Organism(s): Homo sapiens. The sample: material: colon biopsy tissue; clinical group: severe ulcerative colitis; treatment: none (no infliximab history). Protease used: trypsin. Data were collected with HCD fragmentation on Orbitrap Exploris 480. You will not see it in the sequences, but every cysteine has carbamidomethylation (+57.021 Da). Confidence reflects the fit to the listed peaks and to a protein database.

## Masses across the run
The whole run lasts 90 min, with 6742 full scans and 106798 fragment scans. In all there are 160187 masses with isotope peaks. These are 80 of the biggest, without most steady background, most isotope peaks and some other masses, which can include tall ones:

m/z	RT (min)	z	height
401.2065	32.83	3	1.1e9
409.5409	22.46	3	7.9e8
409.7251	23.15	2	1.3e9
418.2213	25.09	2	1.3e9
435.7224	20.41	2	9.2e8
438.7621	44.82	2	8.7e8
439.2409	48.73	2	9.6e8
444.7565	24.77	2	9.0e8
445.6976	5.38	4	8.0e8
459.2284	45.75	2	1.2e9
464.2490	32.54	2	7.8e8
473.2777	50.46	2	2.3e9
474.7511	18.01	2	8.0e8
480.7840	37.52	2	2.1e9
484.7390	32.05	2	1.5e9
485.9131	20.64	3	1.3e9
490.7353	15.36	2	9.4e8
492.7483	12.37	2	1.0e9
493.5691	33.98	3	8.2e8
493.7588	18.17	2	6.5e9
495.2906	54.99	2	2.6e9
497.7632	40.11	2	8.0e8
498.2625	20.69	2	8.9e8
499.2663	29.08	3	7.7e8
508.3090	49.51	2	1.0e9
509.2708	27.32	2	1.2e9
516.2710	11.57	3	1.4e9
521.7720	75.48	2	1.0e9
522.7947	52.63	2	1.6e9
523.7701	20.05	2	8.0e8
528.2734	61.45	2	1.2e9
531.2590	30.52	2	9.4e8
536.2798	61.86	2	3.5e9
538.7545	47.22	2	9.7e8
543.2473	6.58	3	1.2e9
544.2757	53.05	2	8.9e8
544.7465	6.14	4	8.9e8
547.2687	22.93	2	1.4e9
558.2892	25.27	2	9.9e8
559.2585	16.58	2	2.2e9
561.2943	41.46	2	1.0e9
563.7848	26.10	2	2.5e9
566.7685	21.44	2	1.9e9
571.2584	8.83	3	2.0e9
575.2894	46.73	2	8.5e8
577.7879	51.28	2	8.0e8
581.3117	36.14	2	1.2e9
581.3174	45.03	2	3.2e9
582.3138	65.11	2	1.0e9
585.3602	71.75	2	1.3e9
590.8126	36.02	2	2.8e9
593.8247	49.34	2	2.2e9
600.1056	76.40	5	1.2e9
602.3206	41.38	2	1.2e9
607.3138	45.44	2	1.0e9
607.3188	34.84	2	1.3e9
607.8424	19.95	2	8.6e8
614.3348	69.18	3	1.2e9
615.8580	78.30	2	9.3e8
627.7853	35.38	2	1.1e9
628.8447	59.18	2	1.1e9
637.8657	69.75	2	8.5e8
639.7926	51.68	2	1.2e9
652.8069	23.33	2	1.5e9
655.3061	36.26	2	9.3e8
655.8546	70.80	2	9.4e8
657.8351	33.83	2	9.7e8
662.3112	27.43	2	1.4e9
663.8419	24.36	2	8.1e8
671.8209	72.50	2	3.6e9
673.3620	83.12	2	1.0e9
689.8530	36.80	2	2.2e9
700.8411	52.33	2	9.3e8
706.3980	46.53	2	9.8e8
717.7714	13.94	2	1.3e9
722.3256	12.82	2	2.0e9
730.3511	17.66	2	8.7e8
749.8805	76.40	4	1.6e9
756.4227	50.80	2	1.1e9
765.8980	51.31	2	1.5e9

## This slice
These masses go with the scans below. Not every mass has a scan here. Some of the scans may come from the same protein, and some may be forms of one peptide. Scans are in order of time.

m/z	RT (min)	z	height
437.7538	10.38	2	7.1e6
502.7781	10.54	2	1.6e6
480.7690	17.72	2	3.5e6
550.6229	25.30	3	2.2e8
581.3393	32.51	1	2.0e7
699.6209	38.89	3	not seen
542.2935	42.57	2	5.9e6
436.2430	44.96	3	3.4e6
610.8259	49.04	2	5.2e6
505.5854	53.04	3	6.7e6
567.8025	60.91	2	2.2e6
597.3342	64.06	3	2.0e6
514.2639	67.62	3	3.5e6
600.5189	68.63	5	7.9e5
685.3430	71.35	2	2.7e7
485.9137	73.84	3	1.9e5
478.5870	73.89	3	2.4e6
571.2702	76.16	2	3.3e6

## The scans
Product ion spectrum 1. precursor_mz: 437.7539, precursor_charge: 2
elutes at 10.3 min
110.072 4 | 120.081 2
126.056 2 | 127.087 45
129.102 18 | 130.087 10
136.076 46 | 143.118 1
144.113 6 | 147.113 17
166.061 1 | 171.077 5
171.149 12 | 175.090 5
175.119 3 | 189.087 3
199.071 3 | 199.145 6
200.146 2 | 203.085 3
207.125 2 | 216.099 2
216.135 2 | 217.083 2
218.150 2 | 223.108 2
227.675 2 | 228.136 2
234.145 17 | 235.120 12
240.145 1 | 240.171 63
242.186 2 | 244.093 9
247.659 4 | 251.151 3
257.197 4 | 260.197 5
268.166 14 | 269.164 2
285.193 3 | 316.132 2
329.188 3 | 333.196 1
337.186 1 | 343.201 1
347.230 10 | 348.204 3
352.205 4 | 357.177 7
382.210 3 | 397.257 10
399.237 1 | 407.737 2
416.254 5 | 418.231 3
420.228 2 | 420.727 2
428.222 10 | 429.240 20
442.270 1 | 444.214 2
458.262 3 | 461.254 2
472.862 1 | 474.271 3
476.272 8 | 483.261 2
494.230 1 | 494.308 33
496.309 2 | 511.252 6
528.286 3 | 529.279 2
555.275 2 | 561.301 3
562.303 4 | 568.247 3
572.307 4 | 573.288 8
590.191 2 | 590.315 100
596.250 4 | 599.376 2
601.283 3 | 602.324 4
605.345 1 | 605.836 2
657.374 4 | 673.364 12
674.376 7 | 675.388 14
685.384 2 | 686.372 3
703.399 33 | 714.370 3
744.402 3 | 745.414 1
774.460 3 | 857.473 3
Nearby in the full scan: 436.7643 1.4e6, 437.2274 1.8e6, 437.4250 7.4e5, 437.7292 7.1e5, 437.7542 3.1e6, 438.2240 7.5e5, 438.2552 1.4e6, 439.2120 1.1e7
Possible identities:
1) K(carb)LNEISK: strong
Source protein: Galectin-3 (LGALS3, P17931) (or a close relative)
Ions assigned: 147.11 is y1 +K; 234.15 is y2 +S; 347.23 is y3 +I; 476.27 is y4 +E; 590.32 is y5 +N; 703.40 is y6 +L; 352.21 is y6 2+; 285.19 is b2 +K(carb)L; 399.24 is b3 +N; 129.10 is y1-H2O; 130.09 is y1-NH3; 216.14 is y2-H2O; 458.26 is y4-H2O; 572.31 is y5-H2O; 573.29 is y5-NH3; 685.38 is y6-H2O; 686.37 is y6-NH3; 343.20 is y6-H2O 2+; 268.17 is b2-NH3; 382.21 is b3-NH3; 511.25 is b4-NH3; 144.11 is a1; 257.20 is a2; 429.24 is precursor-NH3 2+; 357.18 is internal LNE

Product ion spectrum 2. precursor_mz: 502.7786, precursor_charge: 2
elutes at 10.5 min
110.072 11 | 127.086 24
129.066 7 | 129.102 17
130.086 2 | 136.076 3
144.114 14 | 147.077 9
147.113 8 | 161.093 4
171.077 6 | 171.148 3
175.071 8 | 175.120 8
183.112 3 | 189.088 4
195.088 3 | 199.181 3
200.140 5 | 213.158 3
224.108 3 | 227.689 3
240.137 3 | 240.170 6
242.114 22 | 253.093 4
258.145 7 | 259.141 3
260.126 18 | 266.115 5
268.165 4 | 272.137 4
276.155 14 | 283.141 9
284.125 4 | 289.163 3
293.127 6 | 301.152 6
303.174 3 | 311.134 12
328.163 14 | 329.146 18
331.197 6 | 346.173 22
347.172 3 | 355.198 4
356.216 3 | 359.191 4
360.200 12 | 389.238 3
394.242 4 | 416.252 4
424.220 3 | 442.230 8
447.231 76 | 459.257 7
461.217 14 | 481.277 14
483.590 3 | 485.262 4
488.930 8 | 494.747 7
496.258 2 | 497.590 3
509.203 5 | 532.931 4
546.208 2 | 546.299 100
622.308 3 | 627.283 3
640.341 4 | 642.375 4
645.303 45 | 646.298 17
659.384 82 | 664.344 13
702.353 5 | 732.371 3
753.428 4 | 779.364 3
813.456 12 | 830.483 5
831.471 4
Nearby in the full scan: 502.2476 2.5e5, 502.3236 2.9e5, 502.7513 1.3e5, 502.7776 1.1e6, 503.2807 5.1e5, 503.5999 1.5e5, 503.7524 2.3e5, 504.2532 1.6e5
Possible identities:
1) SSK(carb)LVSANR: strong
Source protein: Antithrombin-III (SERPINC1, P01008)
Ions assigned: 175.12 is y1 +R; 289.16 is y2 +N; 360.20 is y3 +A; 447.23 is y4 +S; 546.30 is y5 +V; 659.38 is y6 +L; 830.48 is y7 +K(carb); 175.07 is b2 +SS; 346.17 is b3 +K(carb); 459.26 is b4 +L; 272.14 is y2-NH3; 813.46 is y7-NH3; 328.16 is b3-H2O; 329.15 is b3-NH3; 442.23 is b4-NH3; 147.08 is a2; 213.16 is internal LV; 240.14 is internal VSA-H2O; 258.15 is internal VSA; 259.14 is internal SK(carb)

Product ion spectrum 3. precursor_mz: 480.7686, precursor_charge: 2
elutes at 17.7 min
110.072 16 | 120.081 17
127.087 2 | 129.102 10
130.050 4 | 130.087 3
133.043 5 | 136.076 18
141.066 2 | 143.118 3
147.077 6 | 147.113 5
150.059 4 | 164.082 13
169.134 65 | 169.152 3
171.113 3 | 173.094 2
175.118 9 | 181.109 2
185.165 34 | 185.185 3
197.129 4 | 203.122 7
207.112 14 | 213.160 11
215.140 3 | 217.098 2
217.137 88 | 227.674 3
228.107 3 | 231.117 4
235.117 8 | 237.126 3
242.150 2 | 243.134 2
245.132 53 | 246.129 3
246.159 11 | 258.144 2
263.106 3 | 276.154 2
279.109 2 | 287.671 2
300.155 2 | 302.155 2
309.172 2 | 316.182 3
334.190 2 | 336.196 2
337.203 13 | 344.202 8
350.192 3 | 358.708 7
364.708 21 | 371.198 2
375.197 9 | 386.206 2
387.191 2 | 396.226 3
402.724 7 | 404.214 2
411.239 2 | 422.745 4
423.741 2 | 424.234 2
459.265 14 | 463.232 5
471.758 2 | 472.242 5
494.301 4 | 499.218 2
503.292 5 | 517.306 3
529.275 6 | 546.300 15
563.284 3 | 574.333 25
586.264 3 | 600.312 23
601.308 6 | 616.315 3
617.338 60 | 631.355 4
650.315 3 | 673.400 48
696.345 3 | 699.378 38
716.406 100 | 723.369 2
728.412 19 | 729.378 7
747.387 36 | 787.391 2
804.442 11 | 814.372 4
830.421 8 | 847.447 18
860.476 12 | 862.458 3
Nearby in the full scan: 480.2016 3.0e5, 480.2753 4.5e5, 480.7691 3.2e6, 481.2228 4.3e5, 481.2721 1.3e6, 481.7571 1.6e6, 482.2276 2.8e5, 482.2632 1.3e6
Possible identities:
1) LMVAK(carb)EAR: strong
Source protein: Signal recognition particle 9 kDa protein (SRP9, P49458)
Ions assigned: 175.12 is y1 +R; 246.16 is y2 +A; 375.20 is y3 +E; 546.30 is y4 +K(carb); 617.34 is y5 +A; 309.17 is y5 2+; 716.41 is y6 +V; 358.71 is y6 2+; 847.45 is y7 +M; 245.13 is b2 +LM; 344.20 is b3 +V; 529.28 is y4-NH3; 600.31 is y5-NH3; 699.38 is y6-NH3; 350.19 is y6-NH3 2+; 830.42 is y7-NH3; 217.14 is a2; 471.76 is precursor-H2O 2+; 143.12 is internal VA-CO; 171.11 is internal VA; 203.12 is internal MV-CO; 231.12 is internal MV; 302.16 is internal MVA

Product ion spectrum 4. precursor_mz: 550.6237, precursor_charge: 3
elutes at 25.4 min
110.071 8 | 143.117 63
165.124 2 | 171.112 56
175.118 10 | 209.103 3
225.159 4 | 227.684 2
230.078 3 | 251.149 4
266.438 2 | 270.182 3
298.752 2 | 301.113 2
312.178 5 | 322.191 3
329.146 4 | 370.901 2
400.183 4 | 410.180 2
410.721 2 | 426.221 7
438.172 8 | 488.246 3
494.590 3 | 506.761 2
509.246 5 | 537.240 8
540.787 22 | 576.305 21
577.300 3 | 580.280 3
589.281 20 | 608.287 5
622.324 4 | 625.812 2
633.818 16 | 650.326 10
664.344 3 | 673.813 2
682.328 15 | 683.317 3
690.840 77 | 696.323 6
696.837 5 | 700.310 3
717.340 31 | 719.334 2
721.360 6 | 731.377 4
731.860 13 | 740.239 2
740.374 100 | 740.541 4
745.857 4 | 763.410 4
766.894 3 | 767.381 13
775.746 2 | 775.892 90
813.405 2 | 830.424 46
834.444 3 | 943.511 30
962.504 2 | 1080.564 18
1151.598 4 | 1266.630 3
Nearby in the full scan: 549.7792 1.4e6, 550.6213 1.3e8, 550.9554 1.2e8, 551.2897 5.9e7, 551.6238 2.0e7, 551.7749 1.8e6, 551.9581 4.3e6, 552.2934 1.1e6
Possible identities:
1) VAVNDAHLLQYNHR: very strong
Source protein: Galectin-3 (LGALS3, P17931)
Ions assigned: 175.12 is y1 +R; 312.18 is y2 +H; 426.22 is y3 +N; 589.28 is y4 +Y; 717.34 is y5 +Q; 830.42 is y6 +L; 943.51 is y7 +L; 1080.56 is y8 +H; 540.79 is y8 2+; 1151.60 is y9 +A; 576.31 is y9 2+; 1266.63 is y10 +D; 633.82 is y10 2+; 690.84 is y11 2+ +N; 740.37 is y12 2+ +V; 775.89 is y13 2+ +A; 171.11 is b2 +VA; 270.18 is b3 +V; 410.72 is b8 2+; 700.31 is y5-NH3; 813.41 is y6-NH3; 682.33 is y11-NH3 2+; 731.86 is y12-NH3 2+; 766.89 is y13-H2O 2+; 767.38 is y13-NH3 2+; 143.12 is a2; 209.10 is internal AH; 230.08 is internal ND; 251.15 is internal HL; 301.11 is internal NDA; 329.15 is internal VND; 400.18 is internal AVND; 438.17 is internal NDAH; 110.07 is H immonium

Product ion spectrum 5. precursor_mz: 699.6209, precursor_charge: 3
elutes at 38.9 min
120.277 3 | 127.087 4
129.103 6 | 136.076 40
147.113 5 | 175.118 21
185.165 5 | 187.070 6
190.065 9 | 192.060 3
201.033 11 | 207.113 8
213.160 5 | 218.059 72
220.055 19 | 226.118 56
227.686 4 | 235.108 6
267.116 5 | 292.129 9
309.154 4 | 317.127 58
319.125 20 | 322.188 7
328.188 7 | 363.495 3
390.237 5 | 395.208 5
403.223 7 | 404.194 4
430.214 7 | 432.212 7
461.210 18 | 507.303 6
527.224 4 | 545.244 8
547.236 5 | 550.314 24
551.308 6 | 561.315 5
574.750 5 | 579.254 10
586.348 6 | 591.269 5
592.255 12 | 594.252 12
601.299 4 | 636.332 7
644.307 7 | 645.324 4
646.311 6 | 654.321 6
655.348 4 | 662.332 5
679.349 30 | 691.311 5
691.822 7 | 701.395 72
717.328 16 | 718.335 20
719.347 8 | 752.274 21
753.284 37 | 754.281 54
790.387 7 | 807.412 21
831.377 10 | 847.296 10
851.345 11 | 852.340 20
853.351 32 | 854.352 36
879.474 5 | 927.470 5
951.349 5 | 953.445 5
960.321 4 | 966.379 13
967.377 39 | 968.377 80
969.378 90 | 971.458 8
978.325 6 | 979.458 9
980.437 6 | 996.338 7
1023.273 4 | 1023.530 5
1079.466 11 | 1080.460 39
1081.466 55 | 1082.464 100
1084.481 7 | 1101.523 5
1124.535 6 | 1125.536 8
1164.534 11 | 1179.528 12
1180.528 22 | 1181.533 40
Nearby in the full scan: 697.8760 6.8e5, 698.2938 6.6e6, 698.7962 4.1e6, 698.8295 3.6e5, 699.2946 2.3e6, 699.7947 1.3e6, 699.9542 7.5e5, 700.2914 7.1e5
Possible identities:
1) ADGESCSASMMYQEGK(carb)FR: weak
Source protein: Antithrombin-III (SERPINC1, P01008), if the peptide is right
Ions assigned: 175.12 is y1 +R; 322.19 is y2 +F; 550.31 is y4 +GK(carb); 679.35 is y5 +E; 807.41 is y6 +Q; 1101.52 is y8 +MY; 187.07 is b2 +AD; 996.34 is b10; 662.33 is y5-NH3; 790.39 is y6-NH3; 395.21 is y6-H2O 2+; 953.45 is y7-NH3; 1084.48 is y8-NH3; 854.35 is y14-NH3 2+; 847.30 is b9-H2O; 978.33 is b10-H2O; 136.08 is Y immonium

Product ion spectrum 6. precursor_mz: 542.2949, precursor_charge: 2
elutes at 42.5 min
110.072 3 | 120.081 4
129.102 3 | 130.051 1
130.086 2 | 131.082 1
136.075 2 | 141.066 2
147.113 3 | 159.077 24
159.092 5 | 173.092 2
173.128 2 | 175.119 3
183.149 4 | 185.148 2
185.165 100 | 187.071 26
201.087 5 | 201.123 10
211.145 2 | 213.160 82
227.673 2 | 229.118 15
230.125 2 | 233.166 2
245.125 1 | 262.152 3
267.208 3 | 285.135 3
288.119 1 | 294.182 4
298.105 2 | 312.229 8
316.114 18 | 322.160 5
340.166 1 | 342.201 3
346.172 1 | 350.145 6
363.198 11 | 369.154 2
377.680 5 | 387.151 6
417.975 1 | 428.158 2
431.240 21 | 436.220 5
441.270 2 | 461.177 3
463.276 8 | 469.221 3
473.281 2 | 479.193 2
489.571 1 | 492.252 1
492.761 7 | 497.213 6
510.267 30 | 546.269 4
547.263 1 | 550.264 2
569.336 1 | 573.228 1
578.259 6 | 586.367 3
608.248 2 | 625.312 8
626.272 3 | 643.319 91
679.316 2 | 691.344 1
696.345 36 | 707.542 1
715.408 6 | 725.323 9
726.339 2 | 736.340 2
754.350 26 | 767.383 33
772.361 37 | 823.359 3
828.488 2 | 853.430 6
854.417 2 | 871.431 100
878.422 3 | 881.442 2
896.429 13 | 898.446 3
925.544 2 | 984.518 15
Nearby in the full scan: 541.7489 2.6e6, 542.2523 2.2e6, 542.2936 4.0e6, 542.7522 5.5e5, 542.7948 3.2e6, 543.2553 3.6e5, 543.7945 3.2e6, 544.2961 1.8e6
Possible identities:
1) VLVEPDHFK: very strong
Source protein: Galectin-3 (LGALS3, P17931)
Ions assigned: 147.11 is y1 +K; 294.18 is y2 +F; 431.24 is y3 +H; 546.27 is y4 +D; 643.32 is y5 +P; 322.16 is y5 2+; 772.36 is y6 +E; 871.43 is y7 +V; 436.22 is y7 2+; 984.52 is y8 +L; 492.76 is y8 2+; 213.16 is b2 +VL; 312.23 is b3 +V; 441.27 is b4 +E; 129.10 is y1-H2O; 130.09 is y1-NH3; 625.31 is y5-H2O; 754.35 is y6-H2O; 377.68 is y6-H2O 2+; 185.17 is a2; 201.12 is internal VE-CO; 229.12 is internal VE; 285.14 is internal HF; 342.20 is internal LVE; 350.15 is internal PDH; 497.21 is internal PDHF; 110.07 is H immonium; 120.08 is F immonium

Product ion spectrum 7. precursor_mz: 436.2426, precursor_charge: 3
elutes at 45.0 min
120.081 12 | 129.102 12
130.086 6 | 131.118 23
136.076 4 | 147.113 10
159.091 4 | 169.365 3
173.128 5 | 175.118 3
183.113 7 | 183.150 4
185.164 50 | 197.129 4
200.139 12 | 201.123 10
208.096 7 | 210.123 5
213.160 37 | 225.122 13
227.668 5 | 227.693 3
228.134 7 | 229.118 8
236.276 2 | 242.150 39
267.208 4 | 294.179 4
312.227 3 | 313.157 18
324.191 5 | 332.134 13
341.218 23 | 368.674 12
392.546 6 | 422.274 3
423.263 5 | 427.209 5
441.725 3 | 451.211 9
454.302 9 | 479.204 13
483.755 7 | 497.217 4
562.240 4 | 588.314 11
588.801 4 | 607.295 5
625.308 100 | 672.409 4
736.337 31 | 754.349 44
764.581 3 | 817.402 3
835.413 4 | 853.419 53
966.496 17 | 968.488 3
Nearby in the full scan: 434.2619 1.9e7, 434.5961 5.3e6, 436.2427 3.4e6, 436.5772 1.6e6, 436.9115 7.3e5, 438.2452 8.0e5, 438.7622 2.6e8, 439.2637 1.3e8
Possible identities:
1) IQVLVEPD(-h2o)HFK: strong
Source protein: Galectin-3 (LGALS3, P17931)
Ions assigned: 147.11 is y1 +K; 294.18 is y2 +F; 625.31 is y5 +PD(-h2o)H; 313.16 is y5 2+; 754.35 is y6 +E; 853.42 is y7 +V; 427.21 is y7 2+; 966.50 is y8 +L; 483.76 is y8 2+; 242.15 is b2 +IQ; 341.22 is b3 +V; 454.30 is b4 +L; 129.10 is y1-H2O; 130.09 is y1-NH3; 607.30 is y5-H2O; 736.34 is y6-H2O; 368.67 is y6-H2O 2+; 835.41 is y7-H2O; 588.31 is y10-H2O 2+; 588.80 is y10-NH3 2+; 225.12 is b2-NH3; 324.19 is b3-NH3; 185.16 is internal VL-CO; 200.14 is internal QV-CO; 201.12 is internal VE-CO; 213.16 is internal VL; 228.13 is internal QV; 229.12 is internal VE; 312.23 is internal VLV; 332.13 is internal PD(-h2o)H; 479.20 is internal PD(-h2o)HF; 120.08 is F immonium

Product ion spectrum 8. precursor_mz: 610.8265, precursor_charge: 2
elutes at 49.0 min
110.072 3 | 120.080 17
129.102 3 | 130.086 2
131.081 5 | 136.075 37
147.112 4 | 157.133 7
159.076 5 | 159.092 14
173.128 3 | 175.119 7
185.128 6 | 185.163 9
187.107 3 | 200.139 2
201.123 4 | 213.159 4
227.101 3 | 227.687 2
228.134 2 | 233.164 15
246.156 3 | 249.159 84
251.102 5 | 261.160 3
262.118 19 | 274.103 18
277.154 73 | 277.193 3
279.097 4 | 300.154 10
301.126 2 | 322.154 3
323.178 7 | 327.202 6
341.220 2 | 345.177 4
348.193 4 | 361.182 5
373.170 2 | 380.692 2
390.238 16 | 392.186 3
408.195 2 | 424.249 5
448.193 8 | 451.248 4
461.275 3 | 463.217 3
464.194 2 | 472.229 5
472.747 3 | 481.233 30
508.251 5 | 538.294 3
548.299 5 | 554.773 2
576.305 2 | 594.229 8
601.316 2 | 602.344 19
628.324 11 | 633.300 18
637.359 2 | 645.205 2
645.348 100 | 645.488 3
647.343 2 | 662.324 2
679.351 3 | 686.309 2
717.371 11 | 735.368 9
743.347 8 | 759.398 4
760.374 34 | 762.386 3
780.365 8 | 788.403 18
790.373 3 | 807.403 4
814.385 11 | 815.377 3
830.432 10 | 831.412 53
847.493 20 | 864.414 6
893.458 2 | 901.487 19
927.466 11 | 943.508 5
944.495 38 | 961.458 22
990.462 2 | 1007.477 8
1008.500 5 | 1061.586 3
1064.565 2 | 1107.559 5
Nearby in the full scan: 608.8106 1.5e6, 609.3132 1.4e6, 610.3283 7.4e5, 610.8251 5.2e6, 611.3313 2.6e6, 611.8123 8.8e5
Possible identities:
1) LYLADPMK(carb)AR: strong
Source protein: Signal recognition particle 9 kDa protein (SRP9, P49458)
Ions assigned: 175.12 is y1 +R; 246.16 is y2 +A; 548.30 is y4 +MK(carb); 645.35 is y5 +P; 323.18 is y5 2+; 760.37 is y6 +D; 380.69 is y6 2+; 831.41 is y7 +A; 944.50 is y8 +L; 472.75 is y8 2+; 1107.56 is y9 +Y; 277.15 is b2 +LY; 390.24 is b3 +L; 461.28 is b4 +A; 576.31 is b5 +D; 628.32 is y5-NH3; 743.35 is y6-NH3; 814.39 is y7-NH3; 927.47 is y8-NH3; 249.16 is a2; 157.13 is internal LA-CO; 185.13 is internal LA; 300.15 is internal LAD; 348.19 is internal YLA; 463.22 is internal YLAD; 136.08 is Y immonium

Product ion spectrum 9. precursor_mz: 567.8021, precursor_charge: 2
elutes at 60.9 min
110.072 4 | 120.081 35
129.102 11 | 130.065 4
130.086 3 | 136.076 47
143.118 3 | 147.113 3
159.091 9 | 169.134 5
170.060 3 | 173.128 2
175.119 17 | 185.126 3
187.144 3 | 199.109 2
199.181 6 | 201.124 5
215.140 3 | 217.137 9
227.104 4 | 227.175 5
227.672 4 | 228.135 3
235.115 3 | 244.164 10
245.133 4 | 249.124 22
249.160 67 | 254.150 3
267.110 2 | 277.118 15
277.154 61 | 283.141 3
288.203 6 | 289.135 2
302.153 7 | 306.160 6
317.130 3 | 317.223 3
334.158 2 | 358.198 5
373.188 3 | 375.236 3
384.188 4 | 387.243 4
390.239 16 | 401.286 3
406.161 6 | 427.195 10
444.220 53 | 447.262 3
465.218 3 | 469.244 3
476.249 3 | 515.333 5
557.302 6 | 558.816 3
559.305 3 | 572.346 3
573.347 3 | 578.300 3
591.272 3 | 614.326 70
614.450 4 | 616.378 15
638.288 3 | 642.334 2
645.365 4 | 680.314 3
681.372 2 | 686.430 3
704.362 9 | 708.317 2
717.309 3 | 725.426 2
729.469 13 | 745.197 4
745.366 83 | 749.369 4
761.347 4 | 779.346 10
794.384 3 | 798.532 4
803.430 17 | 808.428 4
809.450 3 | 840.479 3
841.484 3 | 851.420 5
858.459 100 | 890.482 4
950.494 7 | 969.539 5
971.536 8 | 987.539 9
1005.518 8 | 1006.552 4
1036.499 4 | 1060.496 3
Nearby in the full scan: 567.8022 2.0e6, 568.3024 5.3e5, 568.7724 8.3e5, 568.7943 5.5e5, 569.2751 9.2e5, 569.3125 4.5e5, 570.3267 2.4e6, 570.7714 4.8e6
Possible identities:
1) YLLMGIPGDR: very strong
Source protein: UV excision repair protein RAD23 homolog B (RAD23B, P54727)
Ions assigned: 175.12 is y1 +R; 444.22 is y4 +PGD; 557.30 is y5 +I; 614.33 is y6 +G; 745.37 is y7 +M; 373.19 is y7 2+; 971.54 is y9 +LL; 277.15 is b2 +YL; 390.24 is b3 +L; 578.30 is b5 +MG; 427.20 is y4-NH3; 249.16 is a2; 199.18 is internal LL-CO; 217.14 is internal LM-CO; 227.18 is internal LL; 245.13 is internal LM; 302.15 is internal LMG; 136.08 is Y immonium

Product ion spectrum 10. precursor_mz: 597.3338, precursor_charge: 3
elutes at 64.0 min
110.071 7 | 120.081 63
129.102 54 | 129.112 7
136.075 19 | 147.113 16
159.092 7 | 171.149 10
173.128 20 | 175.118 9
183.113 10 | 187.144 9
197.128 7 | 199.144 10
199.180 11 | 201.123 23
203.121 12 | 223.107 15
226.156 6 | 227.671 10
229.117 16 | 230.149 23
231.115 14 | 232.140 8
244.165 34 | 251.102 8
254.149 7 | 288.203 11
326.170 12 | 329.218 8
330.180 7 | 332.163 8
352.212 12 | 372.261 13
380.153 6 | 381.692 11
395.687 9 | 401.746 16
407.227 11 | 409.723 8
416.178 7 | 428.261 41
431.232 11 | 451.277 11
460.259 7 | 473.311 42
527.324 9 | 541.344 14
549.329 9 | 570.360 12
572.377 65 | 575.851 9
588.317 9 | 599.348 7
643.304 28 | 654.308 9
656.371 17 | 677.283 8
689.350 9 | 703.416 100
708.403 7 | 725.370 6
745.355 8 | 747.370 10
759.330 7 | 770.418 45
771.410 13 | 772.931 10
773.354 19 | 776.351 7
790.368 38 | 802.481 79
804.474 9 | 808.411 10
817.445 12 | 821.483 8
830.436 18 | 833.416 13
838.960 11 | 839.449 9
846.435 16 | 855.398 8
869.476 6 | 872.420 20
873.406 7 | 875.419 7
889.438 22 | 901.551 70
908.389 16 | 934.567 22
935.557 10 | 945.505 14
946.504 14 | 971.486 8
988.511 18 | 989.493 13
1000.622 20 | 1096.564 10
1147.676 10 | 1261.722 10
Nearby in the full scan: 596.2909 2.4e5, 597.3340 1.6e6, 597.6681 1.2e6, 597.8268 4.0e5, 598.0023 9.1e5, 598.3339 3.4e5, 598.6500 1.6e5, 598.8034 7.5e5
Possible identities: unassigned

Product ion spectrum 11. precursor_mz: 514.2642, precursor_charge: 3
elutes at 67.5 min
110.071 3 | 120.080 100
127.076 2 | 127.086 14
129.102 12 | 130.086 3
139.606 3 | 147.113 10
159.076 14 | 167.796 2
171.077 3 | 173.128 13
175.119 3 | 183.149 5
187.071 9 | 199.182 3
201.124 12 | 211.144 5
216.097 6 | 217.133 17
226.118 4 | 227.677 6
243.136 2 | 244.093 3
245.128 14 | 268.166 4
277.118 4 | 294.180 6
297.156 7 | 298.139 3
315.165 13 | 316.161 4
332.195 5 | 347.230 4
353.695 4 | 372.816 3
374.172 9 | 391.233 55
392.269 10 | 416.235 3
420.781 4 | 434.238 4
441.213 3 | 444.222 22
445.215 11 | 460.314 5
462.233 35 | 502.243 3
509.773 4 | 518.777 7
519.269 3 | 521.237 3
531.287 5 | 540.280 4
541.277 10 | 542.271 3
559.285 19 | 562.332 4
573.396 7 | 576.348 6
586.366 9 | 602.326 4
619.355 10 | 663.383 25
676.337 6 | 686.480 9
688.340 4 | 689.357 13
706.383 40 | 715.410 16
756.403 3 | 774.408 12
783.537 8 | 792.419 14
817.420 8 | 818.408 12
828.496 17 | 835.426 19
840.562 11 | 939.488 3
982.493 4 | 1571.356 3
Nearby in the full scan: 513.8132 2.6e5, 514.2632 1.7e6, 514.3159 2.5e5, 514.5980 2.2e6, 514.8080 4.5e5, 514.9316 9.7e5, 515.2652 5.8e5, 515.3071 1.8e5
Possible identities:
1) QSVFPFESGK(carb)PFK: strong
Source protein: Galectin-3 (LGALS3, P17931)
Ions assigned: 147.11 is y1 +K; 294.18 is y2 +F; 391.23 is y3 +P; 562.33 is y4 +K(carb); 619.36 is y5 +G; 706.38 is y6 +S; 353.70 is y6 2+; 835.43 is y7 +E; 982.49 is y8 +F; 540.28 is y9 2+ +P; 216.10 is b2 +QS; 315.17 is b3 +V; 462.23 is b4 +F; 559.29 is b5 +P; 129.10 is y1-H2O; 130.09 is y1-NH3; 602.33 is y5-NH3; 689.36 is y6-NH3; 817.42 is y7-H2O; 818.41 is y7-NH3; 297.16 is b3-H2O; 298.14 is b3-NH3; 444.22 is b4-H2O; 541.28 is b5-H2O; 688.34 is b6-H2O; 434.24 is a4; 531.29 is a5; 217.13 is internal FP-CO; 245.13 is internal FP; 277.12 is internal FE; 316.16 is internal SGK(carb); 374.17 is internal PFE; 521.24 is internal FPFE; 120.08 is F immonium

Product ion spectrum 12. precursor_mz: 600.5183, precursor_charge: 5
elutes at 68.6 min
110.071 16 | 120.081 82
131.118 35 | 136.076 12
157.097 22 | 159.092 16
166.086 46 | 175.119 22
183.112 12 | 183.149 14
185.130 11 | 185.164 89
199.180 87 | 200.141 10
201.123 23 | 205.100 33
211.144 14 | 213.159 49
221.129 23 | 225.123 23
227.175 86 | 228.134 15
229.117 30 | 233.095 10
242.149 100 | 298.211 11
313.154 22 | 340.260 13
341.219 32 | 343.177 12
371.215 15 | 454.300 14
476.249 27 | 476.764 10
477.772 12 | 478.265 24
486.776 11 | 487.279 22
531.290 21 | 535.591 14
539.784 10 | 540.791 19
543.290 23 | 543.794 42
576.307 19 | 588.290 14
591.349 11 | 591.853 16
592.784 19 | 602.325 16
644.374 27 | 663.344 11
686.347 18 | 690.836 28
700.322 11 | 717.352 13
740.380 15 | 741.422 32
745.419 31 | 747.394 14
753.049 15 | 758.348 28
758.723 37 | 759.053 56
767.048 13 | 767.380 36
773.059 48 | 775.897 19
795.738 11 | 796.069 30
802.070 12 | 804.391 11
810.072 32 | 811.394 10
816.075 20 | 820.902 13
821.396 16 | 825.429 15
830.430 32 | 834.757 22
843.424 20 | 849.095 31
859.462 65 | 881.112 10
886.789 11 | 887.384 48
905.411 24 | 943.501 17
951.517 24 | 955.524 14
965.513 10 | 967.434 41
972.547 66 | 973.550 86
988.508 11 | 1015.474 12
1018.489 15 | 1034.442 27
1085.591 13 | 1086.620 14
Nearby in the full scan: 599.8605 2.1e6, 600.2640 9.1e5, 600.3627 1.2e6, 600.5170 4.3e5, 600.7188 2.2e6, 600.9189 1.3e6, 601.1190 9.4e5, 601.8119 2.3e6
Relative to scan 4, the neutral mass is about 1348.71 Da heavier. Shared peaks include scan 4's y5, y6, y7, y8 2+, y9 2+, y11 2+, y12 2+ and y13 2+.
Possible identities:
1) IQVLVEPDHFK(carb)VAVNDAHLLQYNHR: moderate
Source protein: Galectin-3 (LGALS3, P17931), if the peptide is right
Ions assigned: 175.12 is y1 +R; 717.35 is y5; 830.43 is y6 +L; 943.50 is y7 +L; 540.79 is y8 2+ +H; 576.31 is y9 2+ +A; 690.84 is y11 2+ +ND; 740.38 is y12 2+ +V; 775.90 is y13 2+ +A; 825.43 is y14 2+ +V; 773.06 is y19 3+; 816.08 is y20 3+ +E; 849.10 is y21 3+ +V; 886.79 is y22 3+ +L; 242.15 is b2 +IQ; 341.22 is b3 +V; 454.30 is b4 +L; 205.10 is y3-NH3 2+; 700.32 is y5-NH3; 767.38 is y13-NH3 2+; 225.12 is b2-NH3; 110.07 is H immonium; 120.08 is F immonium; 136.08 is Y immonium

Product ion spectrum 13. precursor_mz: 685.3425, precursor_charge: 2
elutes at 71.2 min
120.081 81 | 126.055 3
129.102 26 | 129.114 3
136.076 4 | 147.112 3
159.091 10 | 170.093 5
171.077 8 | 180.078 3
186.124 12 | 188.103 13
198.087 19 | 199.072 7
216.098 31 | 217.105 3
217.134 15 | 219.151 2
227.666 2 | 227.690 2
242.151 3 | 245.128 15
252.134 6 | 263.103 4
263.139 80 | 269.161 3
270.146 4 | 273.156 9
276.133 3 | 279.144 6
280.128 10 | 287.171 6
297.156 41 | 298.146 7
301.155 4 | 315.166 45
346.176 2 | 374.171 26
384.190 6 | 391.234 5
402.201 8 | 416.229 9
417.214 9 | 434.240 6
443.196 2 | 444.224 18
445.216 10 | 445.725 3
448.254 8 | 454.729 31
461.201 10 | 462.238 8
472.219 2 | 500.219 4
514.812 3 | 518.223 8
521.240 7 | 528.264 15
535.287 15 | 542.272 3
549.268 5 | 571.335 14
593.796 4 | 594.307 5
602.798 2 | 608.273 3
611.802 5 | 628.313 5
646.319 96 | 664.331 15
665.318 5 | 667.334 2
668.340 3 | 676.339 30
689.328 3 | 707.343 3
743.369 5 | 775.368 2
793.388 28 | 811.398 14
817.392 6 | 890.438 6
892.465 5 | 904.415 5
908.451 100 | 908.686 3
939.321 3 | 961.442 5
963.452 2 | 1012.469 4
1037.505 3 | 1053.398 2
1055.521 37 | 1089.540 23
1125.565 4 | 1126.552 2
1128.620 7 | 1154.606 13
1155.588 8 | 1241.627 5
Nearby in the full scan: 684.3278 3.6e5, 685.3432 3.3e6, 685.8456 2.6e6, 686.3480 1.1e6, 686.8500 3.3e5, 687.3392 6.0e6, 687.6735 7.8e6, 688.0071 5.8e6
Compared with scan 11, the neutral mass is about 171.10 Da lighter. Shared peaks include scan 11's b2, b3 and b4. Shifted by that mass: scan 11's y4 to 391.23 (y3 here), y5 to 448.25 (y4 here), y6 to 535.29 (y5 here), y7 to 664.33 (y6 here), y8 to 811.40 (y7 here).
Possible identities:
1) QSVFPFESGKPF: very strong
Source protein: Galectin-3 (LGALS3, P17931)
Ions assigned: 263.14 is y2 +PF; 391.23 is y3 +K; 448.25 is y4 +G; 535.29 is y5 +S; 664.33 is y6 +E; 811.40 is y7 +F; 908.45 is y8 +P; 454.73 is y8 2+; 1055.52 is y9 +F; 528.26 is y9 2+; 1241.63 is y11 +SV; 216.10 is b2 +QS; 315.17 is b3 +V; 462.24 is b4 +F; 602.80 is b11 2+; 245.13 is y2-H2O; 646.32 is y6-H2O; 793.39 is y7-H2O; 890.44 is y8-H2O; 445.73 is y8-H2O 2+; 1037.51 is y9-H2O; 198.09 is b2-H2O; 199.07 is b2-NH3; 297.16 is b3-H2O; 444.22 is b4-H2O; 689.33 is b6-NH3; 817.39 is b7-H2O; 904.42 is b8-H2O; 961.44 is b9-H2O; 1089.54 is b10-H2O; 593.80 is b11-H2O 2+; 188.10 is a2; 287.17 is a3; 434.24 is a4; 676.34 is precursor-H2O 2+; 186.12 is internal GK; 273.16 is internal SGK; 374.17 is internal PFE; 402.20 is internal ESGK; 461.20 is internal PFES; 518.22 is internal PFESG; 521.24 is internal FPFE; 120.08 is F immonium

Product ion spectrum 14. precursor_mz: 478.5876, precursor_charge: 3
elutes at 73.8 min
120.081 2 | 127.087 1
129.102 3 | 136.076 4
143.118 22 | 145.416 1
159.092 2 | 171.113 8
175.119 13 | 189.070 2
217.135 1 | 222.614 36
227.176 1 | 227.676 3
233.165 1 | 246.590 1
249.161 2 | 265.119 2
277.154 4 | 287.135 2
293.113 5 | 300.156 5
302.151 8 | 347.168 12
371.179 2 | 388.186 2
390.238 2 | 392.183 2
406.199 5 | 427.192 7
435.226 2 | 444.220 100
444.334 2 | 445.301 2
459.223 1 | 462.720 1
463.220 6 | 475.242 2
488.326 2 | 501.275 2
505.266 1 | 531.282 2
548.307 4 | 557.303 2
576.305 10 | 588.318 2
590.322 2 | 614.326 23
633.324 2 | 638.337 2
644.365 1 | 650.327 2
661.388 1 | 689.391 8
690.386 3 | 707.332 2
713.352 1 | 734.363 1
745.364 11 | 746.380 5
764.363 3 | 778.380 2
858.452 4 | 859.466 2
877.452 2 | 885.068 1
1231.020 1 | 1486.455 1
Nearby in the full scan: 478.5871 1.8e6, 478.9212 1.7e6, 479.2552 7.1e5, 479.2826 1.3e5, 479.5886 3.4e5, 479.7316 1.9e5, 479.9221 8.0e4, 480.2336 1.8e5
Compared with scan 9, this peptide measures about 299.15 Da heavier. The peaks in common include that scan's y1, y4, y5, y6 and y7. Moved by the same mass: that scan's b2 to 576.31 (b5 here), b3 to 689.39 (b6 here), b5 to 877.45 (b8 here).
Possible identities:
1) AVEYLLMGIPGDR: very strong
Source protein: UV excision repair protein RAD23 homolog B (RAD23B, P54727)
Ions assigned: 175.12 is y1 +R; 347.17 is y3 +GD; 444.22 is y4 +P; 222.61 is y4 2+; 557.30 is y5 +I; 614.33 is y6 +G; 745.36 is y7 +M; 858.45 is y8 +L; 171.11 is b2 +AV; 300.16 is b3 +E; 463.22 is b4 +Y; 576.31 is b5 +L; 689.39 is b6 +L; 877.45 is b8 +MG; 427.19 is y4-NH3; 143.12 is a2; 435.23 is a4; 548.31 is a5; 661.39 is a6; 189.07 is internal MG; 227.18 is internal LL; 249.16 is internal YL-CO; 265.12 is internal EY-CO; 277.15 is internal YL; 293.11 is internal EY; 302.15 is internal LMG; 388.19 is internal EYL-H2O; 390.24 is internal YLL; 392.18 is internal VEY; 406.20 is internal EYL; 505.27 is internal VEYL; 136.08 is Y immonium

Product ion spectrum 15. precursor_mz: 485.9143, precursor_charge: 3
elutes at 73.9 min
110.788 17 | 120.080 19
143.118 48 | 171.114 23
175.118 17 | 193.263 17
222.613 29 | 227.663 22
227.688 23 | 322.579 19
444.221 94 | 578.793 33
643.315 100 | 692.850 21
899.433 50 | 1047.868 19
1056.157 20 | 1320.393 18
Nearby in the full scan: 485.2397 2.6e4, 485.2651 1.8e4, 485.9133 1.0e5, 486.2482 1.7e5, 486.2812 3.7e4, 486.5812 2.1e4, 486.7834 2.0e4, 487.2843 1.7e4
Possible identities:
1) AVEYLLMGIPGDR and a sodium ion in place of a proton (+21.982 Da), position not fixed by the fragments: weak
Source protein: UV excision repair protein RAD23 homolog B (RAD23B, P54727), if the peptide is right
Ions assigned: 175.12 is y1 +R; 444.22 is y4 +PGD; 222.61 is y4 2+; 643.32 is y11 2+; 692.85 is y12 2+ +V; 171.11 is b2 +AV; 899.43 is b8; 143.12 is a2

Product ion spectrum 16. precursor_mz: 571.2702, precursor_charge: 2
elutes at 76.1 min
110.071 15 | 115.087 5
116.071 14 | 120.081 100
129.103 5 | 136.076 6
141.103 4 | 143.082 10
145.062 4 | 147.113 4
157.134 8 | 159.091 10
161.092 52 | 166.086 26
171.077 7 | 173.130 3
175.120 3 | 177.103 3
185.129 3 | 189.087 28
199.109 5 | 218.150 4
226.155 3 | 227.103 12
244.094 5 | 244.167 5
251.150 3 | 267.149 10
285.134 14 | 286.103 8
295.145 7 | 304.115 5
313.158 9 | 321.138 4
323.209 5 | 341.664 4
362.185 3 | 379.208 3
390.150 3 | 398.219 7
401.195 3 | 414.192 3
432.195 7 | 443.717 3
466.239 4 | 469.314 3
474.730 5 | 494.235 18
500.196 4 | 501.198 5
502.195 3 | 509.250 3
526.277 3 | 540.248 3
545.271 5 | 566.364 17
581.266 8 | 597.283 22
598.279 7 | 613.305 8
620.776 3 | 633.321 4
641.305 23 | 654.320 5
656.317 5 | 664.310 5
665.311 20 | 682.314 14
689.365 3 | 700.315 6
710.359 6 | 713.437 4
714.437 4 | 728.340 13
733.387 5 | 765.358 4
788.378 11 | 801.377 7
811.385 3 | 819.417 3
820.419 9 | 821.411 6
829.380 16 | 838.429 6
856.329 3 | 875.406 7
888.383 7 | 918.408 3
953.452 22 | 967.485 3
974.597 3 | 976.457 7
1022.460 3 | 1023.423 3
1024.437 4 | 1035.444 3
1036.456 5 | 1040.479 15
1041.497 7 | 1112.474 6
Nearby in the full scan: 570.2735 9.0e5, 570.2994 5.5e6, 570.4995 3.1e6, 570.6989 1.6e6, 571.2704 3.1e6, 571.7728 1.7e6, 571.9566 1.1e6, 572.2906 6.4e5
Possible identities:
1) TSDQIHFFF: very strong
Source protein: Antithrombin-III (SERPINC1, P01008)
Ions assigned: 166.09 is y1 +F; 313.16 is y2 +F; 597.28 is y4 +HF; 710.36 is y5 +I; 838.43 is y6 +Q; 953.45 is y7 +D; 1040.48 is y8 +S; 189.09 is b2 +TS; 304.12 is b3 +D; 682.31 is b6 +QIH; 341.66 is b6 2+; 829.38 is b7 +F; 976.46 is b8 +F; 295.15 is y2-H2O; 821.41 is y6-NH3; 1022.46 is y8-H2O; 171.08 is b2-H2O; 286.10 is b3-H2O; 664.31 is b6-H2O; 811.39 is b7-H2O; 161.09 is a2; 654.32 is a6; 244.09 is internal DQ; 251.15 is internal IH; 285.13 is internal HF; 379.21 is internal QIH; 398.22 is internal IHF; 494.24 is internal DQIH; 526.28 is internal QIHF; 110.07 is H immonium; 120.08 is F immonium

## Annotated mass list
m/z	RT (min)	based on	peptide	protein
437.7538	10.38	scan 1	K(carb)LNEISK	LGALS3 (or a close relative)
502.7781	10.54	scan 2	SSK(carb)LVSANR	SERPINC1
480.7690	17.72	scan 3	LMVAK(carb)EAR	SRP9
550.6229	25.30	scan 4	VAVNDAHLLQYNHR	LGALS3
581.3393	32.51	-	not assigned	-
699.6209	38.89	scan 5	ADGESCSASMMYQEGK(carb)FR (only a guess)	SERPINC1, if the peptide is right
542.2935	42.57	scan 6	VLVEPDHFK	LGALS3
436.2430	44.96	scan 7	IQVLVEPD(-h2o)HFK	LGALS3
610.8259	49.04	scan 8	LYLADPMK(carb)AR	SRP9
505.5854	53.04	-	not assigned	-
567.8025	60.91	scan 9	YLLMGIPGDR	RAD23B
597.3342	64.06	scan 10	not assigned	-
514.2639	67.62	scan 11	QSVFPFESGK(carb)PFK	LGALS3
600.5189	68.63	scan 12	IQVLVEPDHFK(carb)VAVNDAHLLQYNHR (uncertain)	LGALS3, if the peptide is right
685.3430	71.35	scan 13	QSVFPFESGKPF	LGALS3
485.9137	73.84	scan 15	AVEYLLMGIPGDR with a sodium ion in place of a proton (+21.982 Da); the site is not settled (only a guess)	RAD23B, if the peptide is right
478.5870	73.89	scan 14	AVEYLLMGIPGDR	RAD23B
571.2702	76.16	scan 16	TSDQIHFFF	SERPINC1

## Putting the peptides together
- Scans 1, 4, 6, 7, 11 and 13: 6 peptides of Galectin-3 (LGALS3, P17931). These scans cover residues 187-224 and 227-233 of its 250 residues. 1 of the peptides could also come from a close relative. Scan 12 may belong here too.
- Scans 2 and 16: 2 peptides of Antithrombin-III (SERPINC1, P01008). These scans cover residues 147-155 and 169-177 of its 464 residues. Scan 5 may belong here too.
- Scans 3 and 8: 2 peptides of Signal recognition particle 9 kDa protein (SRP9, P49458). These scans cover residues 17-26 and 72-79 of its 86 residues.
- Scans 9 and 14: 2 peptides of UV excision repair protein RAD23 homolog B (RAD23B, P54727). These scans cover residues 221-233 of its 409 residues. Scan 15 may belong here too.